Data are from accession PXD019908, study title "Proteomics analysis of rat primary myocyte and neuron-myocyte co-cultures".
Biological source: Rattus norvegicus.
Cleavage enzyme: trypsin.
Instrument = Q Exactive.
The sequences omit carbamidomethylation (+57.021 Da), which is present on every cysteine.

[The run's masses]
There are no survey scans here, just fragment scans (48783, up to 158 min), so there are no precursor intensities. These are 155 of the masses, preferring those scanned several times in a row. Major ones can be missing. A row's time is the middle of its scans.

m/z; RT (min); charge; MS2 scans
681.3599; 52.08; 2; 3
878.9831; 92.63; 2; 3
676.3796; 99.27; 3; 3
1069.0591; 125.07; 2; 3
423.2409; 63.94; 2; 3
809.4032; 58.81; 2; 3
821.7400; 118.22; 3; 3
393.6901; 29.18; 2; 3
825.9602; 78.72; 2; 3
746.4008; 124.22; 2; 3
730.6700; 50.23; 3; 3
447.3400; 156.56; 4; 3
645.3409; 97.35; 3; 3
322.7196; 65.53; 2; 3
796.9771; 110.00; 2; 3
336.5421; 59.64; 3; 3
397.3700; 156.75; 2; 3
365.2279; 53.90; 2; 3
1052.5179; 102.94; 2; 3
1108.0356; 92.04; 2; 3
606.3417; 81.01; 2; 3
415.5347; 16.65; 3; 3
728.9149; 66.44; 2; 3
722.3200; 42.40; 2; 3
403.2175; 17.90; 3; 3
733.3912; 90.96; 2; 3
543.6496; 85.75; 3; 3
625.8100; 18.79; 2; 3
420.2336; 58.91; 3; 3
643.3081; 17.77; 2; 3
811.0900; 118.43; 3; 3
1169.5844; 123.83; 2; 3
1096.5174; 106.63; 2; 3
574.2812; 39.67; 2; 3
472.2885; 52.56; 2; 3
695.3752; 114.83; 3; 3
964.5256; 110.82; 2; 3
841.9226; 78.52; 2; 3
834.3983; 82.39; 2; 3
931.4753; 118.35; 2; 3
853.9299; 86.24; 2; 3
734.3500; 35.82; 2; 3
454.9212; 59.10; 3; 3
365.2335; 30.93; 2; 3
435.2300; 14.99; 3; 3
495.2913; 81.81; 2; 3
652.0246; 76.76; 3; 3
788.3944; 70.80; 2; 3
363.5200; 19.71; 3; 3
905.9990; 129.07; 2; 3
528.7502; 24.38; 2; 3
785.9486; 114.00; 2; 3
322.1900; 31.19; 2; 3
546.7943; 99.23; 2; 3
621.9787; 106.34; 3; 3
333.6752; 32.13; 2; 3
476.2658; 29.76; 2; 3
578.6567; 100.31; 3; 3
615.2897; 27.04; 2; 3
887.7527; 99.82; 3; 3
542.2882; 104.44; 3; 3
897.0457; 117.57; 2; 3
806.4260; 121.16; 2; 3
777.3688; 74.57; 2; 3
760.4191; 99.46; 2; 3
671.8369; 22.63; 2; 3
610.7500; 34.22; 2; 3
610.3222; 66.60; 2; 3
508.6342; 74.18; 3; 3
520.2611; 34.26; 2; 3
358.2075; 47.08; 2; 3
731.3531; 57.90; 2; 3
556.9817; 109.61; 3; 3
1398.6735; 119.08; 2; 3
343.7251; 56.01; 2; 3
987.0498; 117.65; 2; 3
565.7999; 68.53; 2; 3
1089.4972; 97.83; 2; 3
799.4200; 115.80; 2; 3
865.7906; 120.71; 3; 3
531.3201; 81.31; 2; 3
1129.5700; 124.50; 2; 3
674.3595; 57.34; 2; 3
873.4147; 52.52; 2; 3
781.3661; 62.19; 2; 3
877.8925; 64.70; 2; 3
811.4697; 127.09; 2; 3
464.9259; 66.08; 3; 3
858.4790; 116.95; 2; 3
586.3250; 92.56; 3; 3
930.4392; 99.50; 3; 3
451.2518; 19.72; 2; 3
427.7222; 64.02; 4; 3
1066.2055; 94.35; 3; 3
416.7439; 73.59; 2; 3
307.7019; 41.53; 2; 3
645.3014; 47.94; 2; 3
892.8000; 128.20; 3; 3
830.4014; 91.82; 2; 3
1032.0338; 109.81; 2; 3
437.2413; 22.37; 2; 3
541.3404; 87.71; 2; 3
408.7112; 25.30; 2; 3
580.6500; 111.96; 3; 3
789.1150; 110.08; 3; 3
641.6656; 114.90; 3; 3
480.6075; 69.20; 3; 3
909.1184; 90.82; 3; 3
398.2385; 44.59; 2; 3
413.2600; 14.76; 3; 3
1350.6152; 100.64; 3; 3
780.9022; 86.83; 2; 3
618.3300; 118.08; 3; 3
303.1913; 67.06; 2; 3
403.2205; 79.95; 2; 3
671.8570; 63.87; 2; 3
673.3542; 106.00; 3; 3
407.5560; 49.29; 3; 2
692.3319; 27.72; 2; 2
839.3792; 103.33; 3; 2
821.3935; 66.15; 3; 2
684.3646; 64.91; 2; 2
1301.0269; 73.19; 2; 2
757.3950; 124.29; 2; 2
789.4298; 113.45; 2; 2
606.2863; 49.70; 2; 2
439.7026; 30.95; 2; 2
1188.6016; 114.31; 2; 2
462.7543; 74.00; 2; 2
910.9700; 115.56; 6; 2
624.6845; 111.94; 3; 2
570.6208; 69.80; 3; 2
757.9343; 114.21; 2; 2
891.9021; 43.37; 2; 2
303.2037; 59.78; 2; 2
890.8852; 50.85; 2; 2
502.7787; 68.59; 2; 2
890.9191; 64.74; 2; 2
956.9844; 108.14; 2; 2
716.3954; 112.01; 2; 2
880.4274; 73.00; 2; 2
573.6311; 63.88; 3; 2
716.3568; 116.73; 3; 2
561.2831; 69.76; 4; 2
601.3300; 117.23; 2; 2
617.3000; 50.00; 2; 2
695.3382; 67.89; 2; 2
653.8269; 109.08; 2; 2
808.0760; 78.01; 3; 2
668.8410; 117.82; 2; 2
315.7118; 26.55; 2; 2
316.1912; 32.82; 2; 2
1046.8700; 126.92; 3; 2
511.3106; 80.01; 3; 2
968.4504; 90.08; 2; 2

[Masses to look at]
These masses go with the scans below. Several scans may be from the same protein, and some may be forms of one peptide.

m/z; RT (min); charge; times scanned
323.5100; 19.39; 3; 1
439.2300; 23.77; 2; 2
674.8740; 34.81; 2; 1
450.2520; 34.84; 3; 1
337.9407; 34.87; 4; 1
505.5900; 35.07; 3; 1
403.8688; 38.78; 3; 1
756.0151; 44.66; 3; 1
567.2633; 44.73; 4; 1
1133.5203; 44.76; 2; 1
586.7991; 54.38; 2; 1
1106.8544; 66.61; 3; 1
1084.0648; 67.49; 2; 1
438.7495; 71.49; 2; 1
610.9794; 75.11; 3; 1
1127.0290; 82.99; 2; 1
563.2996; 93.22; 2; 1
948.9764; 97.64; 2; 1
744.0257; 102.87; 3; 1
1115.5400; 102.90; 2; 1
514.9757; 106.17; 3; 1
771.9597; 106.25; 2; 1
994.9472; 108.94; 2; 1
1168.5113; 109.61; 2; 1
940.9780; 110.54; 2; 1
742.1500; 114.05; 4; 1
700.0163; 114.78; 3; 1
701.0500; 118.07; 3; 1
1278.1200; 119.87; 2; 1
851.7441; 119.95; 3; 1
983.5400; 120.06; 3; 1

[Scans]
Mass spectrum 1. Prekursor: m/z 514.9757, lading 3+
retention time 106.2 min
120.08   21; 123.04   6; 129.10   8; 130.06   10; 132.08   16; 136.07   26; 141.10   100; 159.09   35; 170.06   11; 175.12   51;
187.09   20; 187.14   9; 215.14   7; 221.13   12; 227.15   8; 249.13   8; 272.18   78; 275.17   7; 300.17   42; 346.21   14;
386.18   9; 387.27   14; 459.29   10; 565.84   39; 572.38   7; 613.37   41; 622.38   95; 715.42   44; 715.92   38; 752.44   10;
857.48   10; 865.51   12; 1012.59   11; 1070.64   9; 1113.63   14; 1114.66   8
Peak identities: y1 175.12; y3 387.27; y5 613.37; y9++ 565.84; y10++ 622.38; y11++ 715.42; b2 300.17; y6-NH3 752.44; y7-NH3 865.51; y8-NH3 1012.59; y9-NH3 1113.63; a2 272.18; internal-IT-CO 187.14; internal-IT 215.14; imm. F 120.08; imm. W 159.09
What it could be: {"IWITFLRPELVR": 0.99}
Likely also present: TFHIFYYLIAGAK (3+), giving y3 275.17; y4 346.21; b3 386.18; y5 459.29

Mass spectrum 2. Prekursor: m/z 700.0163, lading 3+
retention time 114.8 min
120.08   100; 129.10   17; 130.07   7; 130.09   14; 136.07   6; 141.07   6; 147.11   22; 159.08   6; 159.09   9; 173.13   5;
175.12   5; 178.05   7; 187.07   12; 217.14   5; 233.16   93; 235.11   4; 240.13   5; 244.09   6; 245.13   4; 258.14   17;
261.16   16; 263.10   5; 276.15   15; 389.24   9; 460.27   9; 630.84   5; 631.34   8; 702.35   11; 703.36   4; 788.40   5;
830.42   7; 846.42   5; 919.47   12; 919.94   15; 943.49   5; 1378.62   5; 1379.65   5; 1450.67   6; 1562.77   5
Peak identities: y1 147.11; y2 276.15; y3 389.24; y4 460.27; y10++ 630.84; y13++ 788.40; y15++ 919.47; b2 261.16; y1-H2O 129.10; y1-NH3 130.09; y2-H2O 258.14; b14-H2O++ 846.42; a2 233.16; internal-FD-CO 235.11; internal-FD 263.10; imm. F 120.08; imm. W 159.09
What it could be: {"FIFDTVDIRDTWEALEK": 0.90}

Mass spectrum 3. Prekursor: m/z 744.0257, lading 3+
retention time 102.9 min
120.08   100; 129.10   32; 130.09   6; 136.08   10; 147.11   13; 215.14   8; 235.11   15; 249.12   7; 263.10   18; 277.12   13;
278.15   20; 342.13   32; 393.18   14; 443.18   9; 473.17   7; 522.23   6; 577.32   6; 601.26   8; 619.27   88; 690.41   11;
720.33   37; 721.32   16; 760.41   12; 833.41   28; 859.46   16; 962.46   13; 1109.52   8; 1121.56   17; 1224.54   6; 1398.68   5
Peak identities: y1 147.11; y2 278.15; y3 393.18; y4 522.23; y5 619.27; y6 720.33; y7 833.41; y8 962.46; y9 1109.52; y10 1224.54; b6 760.41; b7 859.46; b9 1121.56; y1-H2O 129.10; y1-NH3 130.09; y5-H2O 601.26; internal-LT 215.14; internal-FD-CO 235.11; internal-FE-CO 249.12; internal-FD 263.10; internal-FE 277.12; internal-PED 342.13; internal-TPED 443.18; internal-PEDM 473.17; imm. F 120.08
What it could be: {"IKENFQVFDFELTPEDMK": 0.99}

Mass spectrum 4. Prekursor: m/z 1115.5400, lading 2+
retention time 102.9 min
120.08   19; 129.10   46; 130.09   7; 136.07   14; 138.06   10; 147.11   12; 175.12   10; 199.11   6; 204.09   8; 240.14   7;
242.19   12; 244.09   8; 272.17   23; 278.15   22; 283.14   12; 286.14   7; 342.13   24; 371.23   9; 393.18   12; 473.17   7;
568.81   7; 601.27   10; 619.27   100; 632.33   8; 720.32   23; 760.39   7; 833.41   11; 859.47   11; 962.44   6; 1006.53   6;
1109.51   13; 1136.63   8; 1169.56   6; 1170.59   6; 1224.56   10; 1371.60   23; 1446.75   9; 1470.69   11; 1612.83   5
Same neutral mass as scan 3, at another charge and at about the same time. Recurring here: scan 3's y2, y3, y5, y6, y7, y8, y9 and y10.
Peak identities: y1 147.11; y2 278.15; y3 393.18; y5 619.27; y6 720.32; y7 833.41; y8 962.44; y9 1109.51; y10 1224.56; y11 1371.60; y12 1470.69; b2 242.19; b3 371.23; b5 632.33; b6 760.39; b7 859.47; b8 1006.53; y1-H2O 129.10; y1-NH3 130.09; y5-H2O 601.27; internal-TP 199.11; internal-EN 244.09; internal-PED 342.13; imm. F 120.08
What it could be: {"IKENFQVFDFELTPEDMK": 0.99}

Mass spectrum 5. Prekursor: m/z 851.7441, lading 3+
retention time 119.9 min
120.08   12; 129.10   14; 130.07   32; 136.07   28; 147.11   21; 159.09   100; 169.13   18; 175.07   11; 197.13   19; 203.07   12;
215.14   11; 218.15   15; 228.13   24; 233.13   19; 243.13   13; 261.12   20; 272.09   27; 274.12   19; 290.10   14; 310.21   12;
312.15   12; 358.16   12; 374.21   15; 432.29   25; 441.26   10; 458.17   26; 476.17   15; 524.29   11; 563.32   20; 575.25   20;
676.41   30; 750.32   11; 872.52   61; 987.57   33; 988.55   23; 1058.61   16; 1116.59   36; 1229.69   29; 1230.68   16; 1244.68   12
Peak identities: y1 147.11; y2 218.15; y4 432.29; y5 563.32; y6 676.41; y8 872.52; y9 987.57; y10 1116.59; y11 1229.69; b2 203.07; b3 290.10; b4 476.17; b5 575.25; y1-H2O 129.10; b3-H2O 272.09; b4-H2O 458.17; a2 175.07; internal-PV-CO 169.13; internal-PV 197.13; internal-TI 215.14; internal-PY-CO 233.13; internal-LE 243.13; internal-PY 261.12; internal-SW 274.12; internal-PVL 310.21; internal-DPV 312.15; internal-LED 358.16; internal-PYL 374.21; internal-PVLM 441.26; imm. Y 136.07; imm. W 159.09
What it could be: {"DSSWVSSDSPYLLEDPVLMTIAK": 0.90}

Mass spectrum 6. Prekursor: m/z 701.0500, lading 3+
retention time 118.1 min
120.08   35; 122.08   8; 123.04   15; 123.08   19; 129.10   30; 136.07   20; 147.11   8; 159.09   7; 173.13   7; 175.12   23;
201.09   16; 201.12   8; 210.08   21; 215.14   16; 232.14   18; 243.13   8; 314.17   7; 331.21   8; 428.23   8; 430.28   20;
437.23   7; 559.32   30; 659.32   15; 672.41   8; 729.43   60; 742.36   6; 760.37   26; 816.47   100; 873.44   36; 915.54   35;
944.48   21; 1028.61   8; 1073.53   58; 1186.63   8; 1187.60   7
Peak identities: y1 175.12; y2 232.14; y3 331.21; y4 430.28; y5 559.32; y6 672.41; y7 729.43; y8 816.47; y9 915.54; y10 1028.61; b6 659.32; b7 760.37; b8 873.44; b8++ 437.23; b9 944.48; b10 1073.53; b11 1186.63; b7-H2O 742.36; b8-H2O++ 428.23; internal-AE 201.09; internal-IT 215.14; internal-LAE 314.17
What it could be: {"KACADITLAELVSGLEVVGR": 0.99}

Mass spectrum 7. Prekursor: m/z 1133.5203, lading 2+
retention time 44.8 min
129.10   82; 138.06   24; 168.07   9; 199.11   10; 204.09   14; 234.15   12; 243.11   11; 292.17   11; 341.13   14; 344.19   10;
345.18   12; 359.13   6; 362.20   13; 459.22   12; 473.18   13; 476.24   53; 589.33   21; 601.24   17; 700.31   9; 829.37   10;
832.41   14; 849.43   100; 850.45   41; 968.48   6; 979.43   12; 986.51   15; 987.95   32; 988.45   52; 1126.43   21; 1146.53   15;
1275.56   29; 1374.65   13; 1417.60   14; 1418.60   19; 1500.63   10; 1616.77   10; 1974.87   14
Peak identities: y2 234.15; y3 362.20; y4 476.24; y5 589.33; y7 849.43; y8 986.51; y9 1146.53; y10 1275.56; y11 1374.65; y13 1616.77; y16 1974.87; y16++ 987.95; b2 292.17; b11 1417.60; y1-H2O 129.10; y3-H2O 344.19; y3-NH3 345.18; y4-NH3 459.22; y7-NH3 832.41; y8-H2O 968.48; y16-NH3++ 979.43; b11-H2O++ 700.31; internal-PT 199.11; internal-NQ 243.11; internal-PTCN 473.18; internal-PTCNQ 601.24; b11 isotope 1418.60
What it could be: {"YKPTCNQVECHPYLNQSK": 0.99}

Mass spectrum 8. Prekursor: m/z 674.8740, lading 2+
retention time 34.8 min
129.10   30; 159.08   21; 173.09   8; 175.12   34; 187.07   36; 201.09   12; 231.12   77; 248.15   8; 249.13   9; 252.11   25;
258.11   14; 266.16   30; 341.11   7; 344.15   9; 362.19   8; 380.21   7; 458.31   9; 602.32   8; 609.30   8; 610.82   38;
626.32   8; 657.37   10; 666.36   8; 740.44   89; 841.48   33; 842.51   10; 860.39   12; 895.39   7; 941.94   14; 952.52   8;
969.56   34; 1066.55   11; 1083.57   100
Peak identities: y1 175.12; y4 458.31; y7 740.44; y8 841.48; y9 969.56; y10 1083.57; y11++ 610.82; b2 266.16; b3 380.21; b5 609.30; y9-NH3 952.52; y10-NH3 1066.55; y11-NH3++ 602.32; b2-H2O 248.15; b2-NH3 249.13; b3-H2O 362.19; prec-NH3++ 666.36; internal-HN 252.11; internal-NQT 344.15
What it could be: {"KHNQTPGQVALR": 0.99}

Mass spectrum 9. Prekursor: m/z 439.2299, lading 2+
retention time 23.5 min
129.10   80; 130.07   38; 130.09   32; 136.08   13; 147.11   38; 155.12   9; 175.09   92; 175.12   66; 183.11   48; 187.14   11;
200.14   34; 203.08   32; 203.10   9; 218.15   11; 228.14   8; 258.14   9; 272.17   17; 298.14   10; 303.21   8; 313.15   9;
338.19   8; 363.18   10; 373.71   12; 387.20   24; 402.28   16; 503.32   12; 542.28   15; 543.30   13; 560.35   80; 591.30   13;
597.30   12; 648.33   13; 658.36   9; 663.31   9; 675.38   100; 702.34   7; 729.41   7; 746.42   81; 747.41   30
Peak identities: y1 175.12; y2 303.21; y3 402.28; y4 503.32; y5 560.35; y6 675.38; y6++ 338.19; y7 746.42; y7++ 373.71; b2 203.08; y6-NH3 658.36; a2 175.09; internal-GTV 258.14
What it could be: {"MADGTVKR": 0.99}

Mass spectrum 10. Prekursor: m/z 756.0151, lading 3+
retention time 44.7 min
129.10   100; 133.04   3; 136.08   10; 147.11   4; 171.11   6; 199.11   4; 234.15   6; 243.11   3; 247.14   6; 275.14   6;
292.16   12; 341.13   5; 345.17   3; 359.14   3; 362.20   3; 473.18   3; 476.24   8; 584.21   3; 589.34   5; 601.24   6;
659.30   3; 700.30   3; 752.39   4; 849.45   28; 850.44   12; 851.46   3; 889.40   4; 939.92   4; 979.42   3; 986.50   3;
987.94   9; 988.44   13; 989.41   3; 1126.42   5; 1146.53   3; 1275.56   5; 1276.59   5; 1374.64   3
The same neutral mass as scan 7, in a different charge state and at about the same time. Recurring here: that scan's y4, y5, y7, y8, y9, y10, y11 and y16++.
Peak identities: y1 147.11; y2 234.15; y3 362.20; y4 476.24; y5 589.34; y6 752.39; y7 849.45; y8 986.50; y9 1146.53; y10 1275.56; y11 1374.64; y16++ 987.94; b2 292.16; y1-H2O 129.10; y3-NH3 345.17; y16-NH3++ 979.42; b2-NH3 275.14; b11-H2O++ 700.30; internal-PTC-H2O 341.13; internal-PTC 359.14; internal-PTCN 473.18; internal-PTCNQ 601.24; imm. C(cam) 133.04; imm. Y 136.08; y16++ isotope 988.44
What it could be: {"YKPTCNQVECHPYLNQSK": 0.99}

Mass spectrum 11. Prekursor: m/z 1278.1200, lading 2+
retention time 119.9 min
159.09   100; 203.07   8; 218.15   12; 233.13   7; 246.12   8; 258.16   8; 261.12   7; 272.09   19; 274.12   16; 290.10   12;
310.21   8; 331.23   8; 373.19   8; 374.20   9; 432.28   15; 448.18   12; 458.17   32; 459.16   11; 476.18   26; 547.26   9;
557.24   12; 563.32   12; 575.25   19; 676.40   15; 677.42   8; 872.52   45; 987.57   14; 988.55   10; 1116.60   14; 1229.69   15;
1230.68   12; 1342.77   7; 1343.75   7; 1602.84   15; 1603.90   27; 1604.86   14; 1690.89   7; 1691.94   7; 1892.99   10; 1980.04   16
Peak identities: y2 218.15; y3 331.23; y4 432.28; y5 563.32; y6 676.40; y8 872.52; y9 987.57; y10 1116.60; y11 1229.69; y12 1342.77; b2 203.07; b3 290.10; b4 476.18; b5 575.25; b3-H2O 272.09; b4-H2O 458.17; b5-H2O 557.24; internal-PY-CO 233.13; internal-SW-CO 246.12; internal-PY 261.12; internal-SW 274.12; internal-PVL 310.21; internal-PYL 374.20; imm. W 159.09
What it could be: {"DSSWVSSDSPYLLEDPVLMTIAK at M+2": 0.99}

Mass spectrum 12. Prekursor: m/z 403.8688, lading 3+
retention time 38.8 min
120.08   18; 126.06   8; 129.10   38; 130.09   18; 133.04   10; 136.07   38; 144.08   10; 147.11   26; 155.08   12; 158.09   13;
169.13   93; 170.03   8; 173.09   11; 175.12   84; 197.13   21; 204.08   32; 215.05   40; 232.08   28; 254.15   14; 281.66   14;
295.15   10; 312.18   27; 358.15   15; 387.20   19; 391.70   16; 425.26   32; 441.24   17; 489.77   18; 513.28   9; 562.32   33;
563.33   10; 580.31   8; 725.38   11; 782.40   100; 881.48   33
Peak identities: y1 175.12; y2 312.18; y3 425.26; y4 562.32; y4++ 281.66; y5 725.38; y6 782.40; y6++ 391.70; y7 881.48; y7++ 441.24; y8++ 489.77; b2 232.08; y1-NH3 158.09; y2-NH3 295.15; a2 204.08; internal-PV-CO 169.13; internal-PV 197.13; internal-PVG 254.15; internal-GYH 358.15; imm. C(cam) 133.04; imm. Y 136.07
What it could be: {"ACPVGYHLHR": 0.99}

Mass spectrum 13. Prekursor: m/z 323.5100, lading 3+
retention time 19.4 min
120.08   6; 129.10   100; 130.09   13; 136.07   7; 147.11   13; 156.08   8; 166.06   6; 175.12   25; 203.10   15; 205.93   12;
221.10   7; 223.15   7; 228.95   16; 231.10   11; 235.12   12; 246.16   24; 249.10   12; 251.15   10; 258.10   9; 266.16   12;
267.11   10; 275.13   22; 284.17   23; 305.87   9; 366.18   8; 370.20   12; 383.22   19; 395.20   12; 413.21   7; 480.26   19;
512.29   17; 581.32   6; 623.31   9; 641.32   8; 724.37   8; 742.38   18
Peak identities: y1 175.12; y2 246.16; y3 383.22; y4 480.26; y5 581.32; b2 275.13; b3-H2O 370.20
What it could be: {"HHLTPHAR": 0.99}

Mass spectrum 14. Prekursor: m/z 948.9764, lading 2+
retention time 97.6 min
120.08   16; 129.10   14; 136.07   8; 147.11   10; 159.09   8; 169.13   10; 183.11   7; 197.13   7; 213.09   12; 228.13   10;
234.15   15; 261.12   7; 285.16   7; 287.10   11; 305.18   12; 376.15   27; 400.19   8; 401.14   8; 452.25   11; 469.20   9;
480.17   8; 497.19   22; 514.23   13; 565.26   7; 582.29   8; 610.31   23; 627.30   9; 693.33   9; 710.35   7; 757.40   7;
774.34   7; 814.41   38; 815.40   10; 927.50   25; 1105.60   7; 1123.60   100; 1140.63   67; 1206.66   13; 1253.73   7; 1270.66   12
Peak identities: y1 147.11; y2 234.15; y3 305.18; y4 452.25; y6 610.31; y7 757.40; y8 814.41; y9 927.50; y11 1123.60; y12 1270.66; b2 228.13; b4 400.19; b5 514.23; b6 627.30; b7 774.34; y1-H2O 129.10; y11-H2O 1105.60; y12-CH4SO 1206.66; b5-NH3 497.19; b7-CH4SO 710.35; internal-PV-CO 169.13; internal-PV 197.13; internal-GNL 285.16; internal-NDG 287.10; internal-NDGN 401.14; imm. F 120.08
What it could be: {"LNDGNLM[+15.9949]PVLGFGTFASK": 0.99}

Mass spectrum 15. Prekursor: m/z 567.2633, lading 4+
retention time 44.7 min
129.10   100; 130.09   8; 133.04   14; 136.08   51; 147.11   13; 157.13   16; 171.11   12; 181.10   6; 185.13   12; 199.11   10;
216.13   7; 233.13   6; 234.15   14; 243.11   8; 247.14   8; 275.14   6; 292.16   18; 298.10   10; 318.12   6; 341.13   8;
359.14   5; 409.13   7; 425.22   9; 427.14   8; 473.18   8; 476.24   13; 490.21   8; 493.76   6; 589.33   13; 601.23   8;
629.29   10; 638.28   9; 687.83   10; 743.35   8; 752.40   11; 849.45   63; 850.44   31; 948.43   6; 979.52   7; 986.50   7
The same neutral mass as scan 10, in a different charge state and at about the same time. Recurring here: scan 10's b2, y1, y2, y4, y5, y6, y7 and y8.
Peak identities: y1 147.11; y2 234.15; y4 476.24; y5 589.33; y6 752.40; y7 849.45; y7++ 425.22; y8 986.50; y8++ 493.76; y10++ 638.28; y11++ 687.83; b2 292.16; y1-H2O 129.10; y1-NH3 130.09; y2-H2O 216.13; y10-H2O++ 629.29; y12-NH3++ 743.35; b2-NH3 275.14; internal-PT-CO 171.11; internal-PT-H2O 181.10; internal-PT 199.11; internal-NQ 243.11; internal-CH 298.10; internal-PTC-H2O 341.13; internal-PTC 359.14; internal-ECH-H2O 409.13; internal-ECH 427.14; internal-PTCN 473.18; imm. C(cam) 133.04; imm. Y 136.08
What it could be: {"YKPTCNQVECHPYLNQSK": 0.99}

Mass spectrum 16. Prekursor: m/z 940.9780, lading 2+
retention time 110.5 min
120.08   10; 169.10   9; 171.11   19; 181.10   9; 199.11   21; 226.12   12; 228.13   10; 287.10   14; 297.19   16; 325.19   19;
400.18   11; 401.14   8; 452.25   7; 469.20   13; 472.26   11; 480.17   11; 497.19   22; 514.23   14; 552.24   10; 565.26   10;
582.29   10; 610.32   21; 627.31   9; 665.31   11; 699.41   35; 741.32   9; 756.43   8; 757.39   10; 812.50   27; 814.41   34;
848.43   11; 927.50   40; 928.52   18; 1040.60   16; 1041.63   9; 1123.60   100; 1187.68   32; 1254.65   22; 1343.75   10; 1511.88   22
Compared with scan 14, this peptide measures about 16.00 Da lighter. The peaks in common include scan 14's b5, b6, y4, y6, y7, y8, y9 and y11. Moved by the same mass: that scan's y12 to 1254.65.
Peak identities: y4 452.25; y6 610.32; y7 757.39; y8 814.41; y9 927.50; y11 1123.60; y12 1254.65; b2 228.13; b4 400.18; b5 514.23; b6 627.31; b5-NH3 497.19; b7-NH3 741.32; internal-LG 171.11; internal-NDG 287.10; internal-NDGN 401.14; imm. F 120.08
What it could be: {"LNDGNLMPVLGFGTFASK": 0.99}

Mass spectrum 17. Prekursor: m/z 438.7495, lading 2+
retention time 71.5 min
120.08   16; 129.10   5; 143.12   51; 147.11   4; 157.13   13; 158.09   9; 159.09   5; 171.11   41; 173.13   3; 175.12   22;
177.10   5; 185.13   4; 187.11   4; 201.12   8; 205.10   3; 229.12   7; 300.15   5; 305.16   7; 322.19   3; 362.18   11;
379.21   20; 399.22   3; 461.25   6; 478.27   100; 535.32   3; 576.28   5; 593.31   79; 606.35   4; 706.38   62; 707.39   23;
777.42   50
Peak identities: y1 175.12; y2 322.19; y3 379.21; y4 478.27; y5 593.31; y6 706.38; y7 777.42; b2 171.11; b4 399.22; y1-NH3 158.09; y2-NH3 305.16; y3-NH3 362.18; y4-NH3 461.25; y5-NH3 576.28; a2 143.12; internal-AI-CO 157.13; internal-GF-CO 177.10; internal-AI 185.13; internal-ID-CO 201.12; internal-GF 205.10; internal-ID 229.12; internal-AID 300.15; imm. F 120.08
What it could be: {"VAIDVGFR": 0.99}

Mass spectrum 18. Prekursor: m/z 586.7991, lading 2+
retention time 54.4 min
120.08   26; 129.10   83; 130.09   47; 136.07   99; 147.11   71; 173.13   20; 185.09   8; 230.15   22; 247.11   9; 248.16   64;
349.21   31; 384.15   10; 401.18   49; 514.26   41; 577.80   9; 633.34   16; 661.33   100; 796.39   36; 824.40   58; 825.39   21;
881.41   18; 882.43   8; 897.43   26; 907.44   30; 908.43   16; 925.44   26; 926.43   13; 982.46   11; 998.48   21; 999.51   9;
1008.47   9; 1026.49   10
Peak identities: y1 147.11; y2 248.16; y3 349.21; b3 401.18; b4 514.26; b5 661.33; b6 824.40; b7 925.44; b8 1026.49; y1-H2O 129.10; y1-NH3 130.09; y2-H2O 230.15; y8-H2O 998.48; b3-NH3 384.15; b7-H2O 907.44; b8-H2O 1008.47; a5 633.34; a6 796.39; prec-H2O++ 577.80; imm. F 120.08; imm. Y 136.07
What it could be: {"REDLFYTTK": 0.99}

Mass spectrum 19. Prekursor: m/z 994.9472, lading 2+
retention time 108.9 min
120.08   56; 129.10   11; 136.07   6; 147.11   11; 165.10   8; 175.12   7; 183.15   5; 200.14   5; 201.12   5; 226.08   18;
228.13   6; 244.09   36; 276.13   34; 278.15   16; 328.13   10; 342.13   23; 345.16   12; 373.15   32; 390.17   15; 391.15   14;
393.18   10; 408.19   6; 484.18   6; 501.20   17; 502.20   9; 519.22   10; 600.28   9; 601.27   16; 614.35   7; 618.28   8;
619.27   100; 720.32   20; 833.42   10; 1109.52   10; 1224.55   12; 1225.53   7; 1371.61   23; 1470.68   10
Against scan 3, this peptide measures about 241.18 Da lighter. The peaks in common include that scan's y1, y2, y3, y5, y6, y7, y9 and y10. Shifted by that mass: scan 3's b7 to 618.28 (b5 here).
Peak identities: y1 147.11; y2 278.15; y3 393.18; y5 619.27; y6 720.32; y7 833.42; y9 1109.52; y10 1224.55; y11 1371.61; y12 1470.68; b2 244.09; b3 391.15; b4 519.22; b5 618.28; y1-H2O 129.10; b2-H2O 226.08; b3-H2O 373.15; b4-H2O 501.20; b4-NH3 502.20; b5-H2O 600.28; b5-NH3 601.27; internal-QV-CO 200.14; internal-QV 228.13; internal-FQ 276.13; internal-PED 342.13; internal-NFQ 390.17; imm. F 120.08
What it could be: {"ENFQVFDFELTPEDMK": 0.99}

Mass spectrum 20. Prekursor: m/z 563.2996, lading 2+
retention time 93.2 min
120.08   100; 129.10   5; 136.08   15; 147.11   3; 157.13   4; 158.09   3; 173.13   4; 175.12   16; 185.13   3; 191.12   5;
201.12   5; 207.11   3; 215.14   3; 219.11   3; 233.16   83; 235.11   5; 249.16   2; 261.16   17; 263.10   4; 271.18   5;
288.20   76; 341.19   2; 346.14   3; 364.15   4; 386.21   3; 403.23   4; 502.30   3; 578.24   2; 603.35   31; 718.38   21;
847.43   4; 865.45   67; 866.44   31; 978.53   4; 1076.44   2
Peak identities: y1 175.12; y2 288.20; y3 403.23; y4 502.30; y5 603.35; y6 718.38; y7 865.45; y8 978.53; b2 261.16; y1-NH3 158.09; y2-NH3 271.18; y3-NH3 386.21; y7-H2O 847.43; a2 233.16; internal-TV-CO 173.13; internal-TV 201.12; internal-FD-CO 235.11; internal-FD 263.10; internal-FDT-H2O 346.14; internal-FDT 364.15; imm. F 120.08
What it could be: {"FIFDTVDIR": 0.99}

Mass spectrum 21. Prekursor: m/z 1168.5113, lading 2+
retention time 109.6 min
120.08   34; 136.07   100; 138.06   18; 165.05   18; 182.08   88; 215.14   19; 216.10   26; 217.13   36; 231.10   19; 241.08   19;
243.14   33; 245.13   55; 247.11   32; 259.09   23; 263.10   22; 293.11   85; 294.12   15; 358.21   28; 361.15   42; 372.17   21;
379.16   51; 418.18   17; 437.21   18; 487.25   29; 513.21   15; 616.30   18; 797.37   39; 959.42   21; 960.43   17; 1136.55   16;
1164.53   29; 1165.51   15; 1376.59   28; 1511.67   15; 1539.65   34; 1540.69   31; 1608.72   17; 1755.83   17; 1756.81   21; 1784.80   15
Peak identities: y1 182.08; y6 797.37; y7 960.43; y13 1608.72; b3 379.16; b10 1164.53; b12 1376.59; b13 1539.65; y2-H2O 293.11; b3-H2O 361.15; a13 1511.67; internal-LE-CO 215.14; internal-SQ 216.10; internal-PF-CO 217.13; internal-LE 243.14; internal-PF 245.13; internal-PFL 358.21; internal-SQMA 418.18; internal-ALDH 437.21; internal-HPDY 513.21; imm. F 120.08; imm. Y 136.07
What it could be: {"YSQMAFALDHPDYPFLEEY": 0.90}

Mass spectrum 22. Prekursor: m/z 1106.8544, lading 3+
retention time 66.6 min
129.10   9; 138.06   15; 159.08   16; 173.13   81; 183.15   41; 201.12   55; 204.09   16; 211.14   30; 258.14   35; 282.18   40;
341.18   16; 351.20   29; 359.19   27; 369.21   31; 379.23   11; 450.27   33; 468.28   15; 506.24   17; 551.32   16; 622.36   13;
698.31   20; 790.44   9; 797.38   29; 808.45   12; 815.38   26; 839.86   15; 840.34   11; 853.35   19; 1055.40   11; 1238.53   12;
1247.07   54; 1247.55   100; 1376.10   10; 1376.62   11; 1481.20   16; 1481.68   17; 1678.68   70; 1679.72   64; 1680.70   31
Peak identities: y4 506.24; y7 853.35; y9 1055.40; y15 1678.68; y15++ 839.86; y24++ 1247.07; b2 201.12; b3 258.14; b4 359.19; y1-H2O 129.10; y24-NH3++ 1238.53; b4-H2O 341.18; b6-H2O 551.32; b7-H2O 622.36; b9-H2O 808.45; a2 173.13; internal-GT 159.08; internal-PI-CO 183.15; internal-PI 211.14; internal-PIA 282.18; internal-VPGP 351.20; internal-GTPI 369.21; internal-PIASV 468.28
What it could be: {"TVGTPIASVPGSTNTGTVPGPEKDSDSMETEEK": 0.90}

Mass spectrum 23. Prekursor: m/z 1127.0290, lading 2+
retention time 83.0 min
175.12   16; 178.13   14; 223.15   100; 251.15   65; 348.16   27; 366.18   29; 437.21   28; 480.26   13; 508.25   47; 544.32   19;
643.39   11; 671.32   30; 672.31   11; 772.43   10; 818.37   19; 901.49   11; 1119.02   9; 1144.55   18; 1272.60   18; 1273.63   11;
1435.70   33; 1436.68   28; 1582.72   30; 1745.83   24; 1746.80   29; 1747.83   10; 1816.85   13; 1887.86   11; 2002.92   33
Peak identities: y1 175.12; y5 544.32; y6 643.39; y7 772.43; y8 901.49; y10 1144.55; y11 1272.60; y12 1435.70; y13 1582.72; y14 1745.83; y15 1816.85; y16 1887.86; y17 2002.92; b2 251.15; b3 366.18; b4 437.21; b5 508.25; b6 671.32; b7 818.37; b3-H2O 348.16; a2 223.15; a5 480.26
What it could be: {"HIDAAYFYQNEEEVGQALR": 0.99}

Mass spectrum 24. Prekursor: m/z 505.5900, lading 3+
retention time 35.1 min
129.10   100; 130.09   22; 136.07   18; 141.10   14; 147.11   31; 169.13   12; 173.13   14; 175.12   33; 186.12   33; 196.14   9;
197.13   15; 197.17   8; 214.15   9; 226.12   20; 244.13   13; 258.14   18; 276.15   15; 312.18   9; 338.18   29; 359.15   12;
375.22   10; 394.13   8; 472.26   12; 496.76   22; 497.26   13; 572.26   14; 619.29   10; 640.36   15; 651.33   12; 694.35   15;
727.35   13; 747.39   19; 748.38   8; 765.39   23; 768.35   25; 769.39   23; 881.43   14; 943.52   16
Peak identities: y1 147.11; y2 276.15; y3 375.22; y5 619.29; y6 747.39; y8 943.52; y8++ 472.26; y11++ 651.33; b5 572.26; y1-H2O 129.10; y1-NH3 130.09; y2-H2O 258.14; a2 186.12; internal-DKD 359.15
What it could be: {"NVDKDPVKEDVEK": 0.90}

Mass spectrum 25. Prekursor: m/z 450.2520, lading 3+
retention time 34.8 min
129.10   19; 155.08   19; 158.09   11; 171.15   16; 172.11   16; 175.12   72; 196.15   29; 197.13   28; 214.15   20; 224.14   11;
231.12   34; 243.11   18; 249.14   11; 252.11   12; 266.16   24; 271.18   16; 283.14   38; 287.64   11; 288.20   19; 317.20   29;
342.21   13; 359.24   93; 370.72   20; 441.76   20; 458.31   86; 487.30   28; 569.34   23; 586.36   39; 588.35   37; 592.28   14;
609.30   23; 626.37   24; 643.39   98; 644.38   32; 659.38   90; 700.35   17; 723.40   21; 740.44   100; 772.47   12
The same neutral mass as scan 8, in a different charge state and at about the same time. Shared peaks include scan 8's b2, b5, y1, y4 and y7.
Peak identities: y1 175.12; y2 288.20; y3 359.24; y4 458.31; y5 586.36; y6 643.39; y7 740.44; y7++ 370.72; b2 266.16; b5 609.30; y1-NH3 158.09; y2-NH3 271.18; y3-NH3 342.21; y5-NH3 569.34; y6-NH3 626.37; y7-NH3 723.40; b2-NH3 249.14; b5-NH3 592.28; internal-PG 155.08; internal-NQ 243.11; internal-HN 252.11; internal-PGQ 283.14
What it could be: {"KHNQTPGQVALR": 0.99}

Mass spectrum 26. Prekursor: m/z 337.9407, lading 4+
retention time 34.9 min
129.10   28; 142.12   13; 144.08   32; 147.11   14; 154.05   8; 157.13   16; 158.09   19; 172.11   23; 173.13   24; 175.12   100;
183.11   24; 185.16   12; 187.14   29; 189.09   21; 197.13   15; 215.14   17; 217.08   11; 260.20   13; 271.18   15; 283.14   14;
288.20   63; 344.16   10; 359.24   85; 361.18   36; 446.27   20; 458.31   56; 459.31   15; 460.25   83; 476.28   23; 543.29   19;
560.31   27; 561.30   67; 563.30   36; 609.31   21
Same neutral mass as scan 8, at another charge and at about the same time. The peaks in common include that scan's b5, y1 and y4.
Peak identities: y1 175.12; y2 288.20; y3 359.24; y4 458.31; b5 609.31; y1-NH3 158.09; y2-NH3 271.18; y9-H2O++ 476.28; internal-PGQ 283.14; internal-NQT 344.16
What it could be: {"KHNQTPGQVALR": 0.90}

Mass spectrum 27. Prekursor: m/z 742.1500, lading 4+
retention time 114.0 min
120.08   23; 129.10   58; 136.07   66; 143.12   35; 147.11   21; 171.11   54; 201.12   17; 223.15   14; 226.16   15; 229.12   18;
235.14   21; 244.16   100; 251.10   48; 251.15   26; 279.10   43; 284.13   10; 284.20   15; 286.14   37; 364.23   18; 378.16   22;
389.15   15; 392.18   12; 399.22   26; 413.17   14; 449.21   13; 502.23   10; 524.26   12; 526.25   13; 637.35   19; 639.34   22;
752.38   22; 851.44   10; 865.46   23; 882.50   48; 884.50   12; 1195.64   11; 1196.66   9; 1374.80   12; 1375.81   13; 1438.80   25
Peak identities: y1 147.11; y2 244.16; y8 882.50; y13 1438.80; b2 171.11; b3 284.20; b4 399.22; y1-H2O 129.10; y2-H2O 226.16; y8-NH3 865.46; y13-CH4SO 1374.80; a2 143.12; internal-LD-CO 201.12; internal-IH-CO 223.15; internal-LD 229.12; internal-DY-CO 251.10; internal-IH 251.15; internal-DY 279.10; internal-PGE 284.13; internal-GLD 286.14; internal-IIH 364.23; internal-DYV 378.16; internal-DLC 389.15; internal-LDY 392.18; internal-PGEE 413.17; internal-GLDY 449.21; internal-CIIH 524.26; internal-PGEEL 526.25; imm. Y 136.07
What it could be: {"LGLDYVDLCIIHIPIAM[+15.9949]KPGEELLPK at M+2": 0.75, "LGLDYVDLCIIHIP[+15.9949]IAMKPGEELLPK at M+2": 0.15}

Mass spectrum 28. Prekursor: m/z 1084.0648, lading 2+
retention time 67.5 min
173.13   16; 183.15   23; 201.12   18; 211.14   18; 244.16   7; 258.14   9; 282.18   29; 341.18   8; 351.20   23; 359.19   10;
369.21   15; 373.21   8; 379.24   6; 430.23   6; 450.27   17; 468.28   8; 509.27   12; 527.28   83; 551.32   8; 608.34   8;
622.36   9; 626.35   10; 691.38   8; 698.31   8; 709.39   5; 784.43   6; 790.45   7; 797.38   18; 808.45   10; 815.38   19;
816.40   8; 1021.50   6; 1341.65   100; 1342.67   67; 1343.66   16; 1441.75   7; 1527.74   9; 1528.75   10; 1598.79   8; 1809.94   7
Against scan 22, this peptide measures about 1151.43 Da lighter. Shared peaks include that scan's b2, b3 and b4.
Peak identities: y3 373.21; y4 430.23; y5 527.28; y6 626.35; y8 784.43; y14 1341.65; y16 1527.74; y17 1598.79; b2 201.12; b3 258.14; b4 359.19; y5-H2O 509.27; y6-H2O 608.34; b4-H2O 341.18; b6-H2O 551.32; b7-H2O 622.36; b8-H2O 709.39; b9-H2O 808.45; a2 173.13; internal-PI-CO 183.15; internal-PI 211.14; internal-PIA 282.18; internal-VPGP 351.20; internal-GTPI 369.21; internal-PIASV 468.28; y16 isotope 1528.75
What it could be: {"TVGTPIASVPGSTNTGTVPGPEK": 0.99}

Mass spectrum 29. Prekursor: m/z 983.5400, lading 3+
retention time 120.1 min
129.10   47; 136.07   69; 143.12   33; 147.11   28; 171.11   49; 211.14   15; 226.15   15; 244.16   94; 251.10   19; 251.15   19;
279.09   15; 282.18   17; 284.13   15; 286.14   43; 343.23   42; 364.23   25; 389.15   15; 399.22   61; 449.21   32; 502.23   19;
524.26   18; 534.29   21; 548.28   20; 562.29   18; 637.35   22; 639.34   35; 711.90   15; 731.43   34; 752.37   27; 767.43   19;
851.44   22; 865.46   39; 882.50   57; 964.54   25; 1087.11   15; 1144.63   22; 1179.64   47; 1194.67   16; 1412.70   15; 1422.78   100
Peak identities: y1 147.11; y2 244.16; y8 882.50; y13 1422.78; y13++ 711.90; b2 171.11; b4 399.22; b5 562.29; b12 1412.70; y1-H2O 129.10; y2-H2O 226.15; y7-H2O 767.43; y8-NH3 865.46; y11-H2O 1194.67; a2 143.12; a5 534.29; internal-IP 211.14; internal-DY-CO 251.10; internal-IH 251.15; internal-DY 279.09; internal-PIA 282.18; internal-PGE 284.13; internal-GLD 286.14; internal-IIH 364.23; internal-DLC 389.15; internal-DLCI 502.23; internal-CIIH 524.26; imm. Y 136.07
What it could be: {"LGLDYVDLCIIHIPIAMKPGEELLPK at M+1": 0.90}

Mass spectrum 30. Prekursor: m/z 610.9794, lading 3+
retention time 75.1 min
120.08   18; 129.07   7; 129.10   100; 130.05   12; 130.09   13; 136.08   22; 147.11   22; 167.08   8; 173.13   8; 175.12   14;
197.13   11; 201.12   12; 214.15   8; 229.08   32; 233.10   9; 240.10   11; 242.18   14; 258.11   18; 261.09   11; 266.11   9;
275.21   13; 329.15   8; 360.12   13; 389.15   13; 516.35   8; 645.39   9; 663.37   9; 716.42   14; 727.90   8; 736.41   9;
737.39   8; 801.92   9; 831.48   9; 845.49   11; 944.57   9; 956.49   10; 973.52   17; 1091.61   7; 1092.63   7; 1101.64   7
Peak identities: y1 147.11; y2 275.21; y4 516.35; y5 645.39; y6 716.42; y7 845.49; y8 973.52; y9 1101.64; y12++ 736.41; y13++ 801.92; b2 229.08; b3 360.12; y1-H2O 129.10; y1-NH3 130.09; y8-NH3 956.49; y11-NH3++ 663.37; y12-NH3++ 727.90; internal-QEA 329.15; internal-MEQ 389.15
What it could be: {"[+42.0106]-GEMEQLKQEAEQLKK": 0.99}

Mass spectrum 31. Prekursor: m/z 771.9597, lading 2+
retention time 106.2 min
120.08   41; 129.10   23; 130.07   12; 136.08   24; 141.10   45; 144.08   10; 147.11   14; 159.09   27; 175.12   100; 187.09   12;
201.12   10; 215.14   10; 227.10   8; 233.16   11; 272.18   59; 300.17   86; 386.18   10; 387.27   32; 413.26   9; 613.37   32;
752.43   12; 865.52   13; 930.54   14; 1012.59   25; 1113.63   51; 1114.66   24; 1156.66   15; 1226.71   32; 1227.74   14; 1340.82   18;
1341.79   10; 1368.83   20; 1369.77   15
Same neutral mass as scan 1, in a different charge state and at about the same time. The peaks in common include scan 1's b2, y1, y3 and y5.
Peak identities: y1 175.12; y3 387.27; y5 613.37; b2 300.17; b3 413.26; b7 930.54; b9 1156.66; b11 1368.83; y6-NH3 752.43; y7-NH3 865.52; y8-NH3 1012.59; y9-NH3 1113.63; y10-NH3 1226.71; a2 272.18; internal-IT 215.14; internal-PE 227.10; imm. F 120.08; imm. W 159.09
What it could be: {"IWITFLRPELVR": 0.90}

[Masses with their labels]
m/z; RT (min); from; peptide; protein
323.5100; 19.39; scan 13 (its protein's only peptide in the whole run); HHLTPHAR; Pogz (rests on one peptide)
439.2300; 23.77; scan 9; MADGTVKR; Akr1c15
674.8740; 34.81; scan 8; KHNQTPGQVALR; Akr1c15
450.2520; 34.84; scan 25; KHNQTPGQVALR; Akr1c15
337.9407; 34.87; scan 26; KHNQTPGQVALR; Akr1c15
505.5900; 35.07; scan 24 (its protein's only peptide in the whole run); NVDKDPVKEDVEK; Smarca2 (rests on one peptide)
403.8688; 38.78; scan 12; ACPVGYHLHR; Latent-transforming growth factor beta-binding protein 4 (A6J9C1)
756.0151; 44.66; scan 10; YKPTCNQVECHPYLNQSK; Akr1c15
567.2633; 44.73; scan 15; YKPTCNQVECHPYLNQSK; Akr1c15
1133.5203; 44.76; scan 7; YKPTCNQVECHPYLNQSK; Akr1c15
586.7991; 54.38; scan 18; REDLFYTTK; Akr1c15
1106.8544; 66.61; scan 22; TVGTPIASVPGSTNTGTVPGPEKDSDSMETEEK; Psmd1
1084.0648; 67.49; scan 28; TVGTPIASVPGSTNTGTVPGPEK; Psmd1
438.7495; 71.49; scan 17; VAIDVGFR; Akr1c15
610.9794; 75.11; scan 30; [+42.0106]-GEMEQLKQEAEQLKK; Gnb3
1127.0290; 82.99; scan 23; HIDAAYFYQNEEEVGQALR; Akr1c15
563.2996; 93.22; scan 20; FIFDTVDIR; Akr1c15
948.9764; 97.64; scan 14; LNDGNLM[+15.9949]PVLGFGTFASK; Akr1c15
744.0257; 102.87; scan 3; IKENFQVFDFELTPEDMK; Akr1c15
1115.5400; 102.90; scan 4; IKENFQVFDFELTPEDMK; Akr1c15
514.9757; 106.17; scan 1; IWITFLRPELVR; Akr1c15
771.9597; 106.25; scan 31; IWITFLRPELVR; Akr1c15
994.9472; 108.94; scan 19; ENFQVFDFELTPEDMK; Akr1c15
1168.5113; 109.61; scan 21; YSQMAFALDHPDYPFLEEY; Akr1c15
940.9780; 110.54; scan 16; LNDGNLMPVLGFGTFASK; Akr1c15
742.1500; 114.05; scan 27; LGLDYVDLCIIHIPIAM[+15.9949]KPGEELLPK at M+2 (site uncertain); Akr1c15
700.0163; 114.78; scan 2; FIFDTVDIRDTWEALEK; Akr1c15
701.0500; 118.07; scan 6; KACADITLAELVSGLEVVGR; Gnb3
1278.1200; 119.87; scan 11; DSSWVSSDSPYLLEDPVLMTIAK at M+2; Akr1c15
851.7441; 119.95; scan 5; DSSWVSSDSPYLLEDPVLMTIAK; Akr1c15
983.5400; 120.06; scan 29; LGLDYVDLCIIHIPIAMKPGEELLPK at M+1; Akr1c15

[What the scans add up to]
- Scans 1, 2, 3, 4, 5, 7, 8, 9, 10, 11, 14, 15, 16, 17, 18, 19, 20, 21, 23, 25, 26, 27, 29 and 31: 15 peptides of Aldo-keto reductase family 1 member C15 (Akr1c15, D3ZF77). These scans cover residues 11-28, 41-67, 70-97, 107-132, 138-154, 185-202, 225-259, 278-295 and 306-324 of its 324 residues.
- Scans 6 and 30: 2 peptides of Guanine nucleotide-binding protein G(I)/G(S)/G(T) subunit beta-3 (Gnb3, P52287). These scans cover residues 2-16 and 23-42 of its 340 residues.
- Scans 22 and 28: 2 peptides of 26S proteasome non-ATPase regulatory subunit 1 (Psmd1, O88761). These scans cover residues 270-302 of its 953 residues.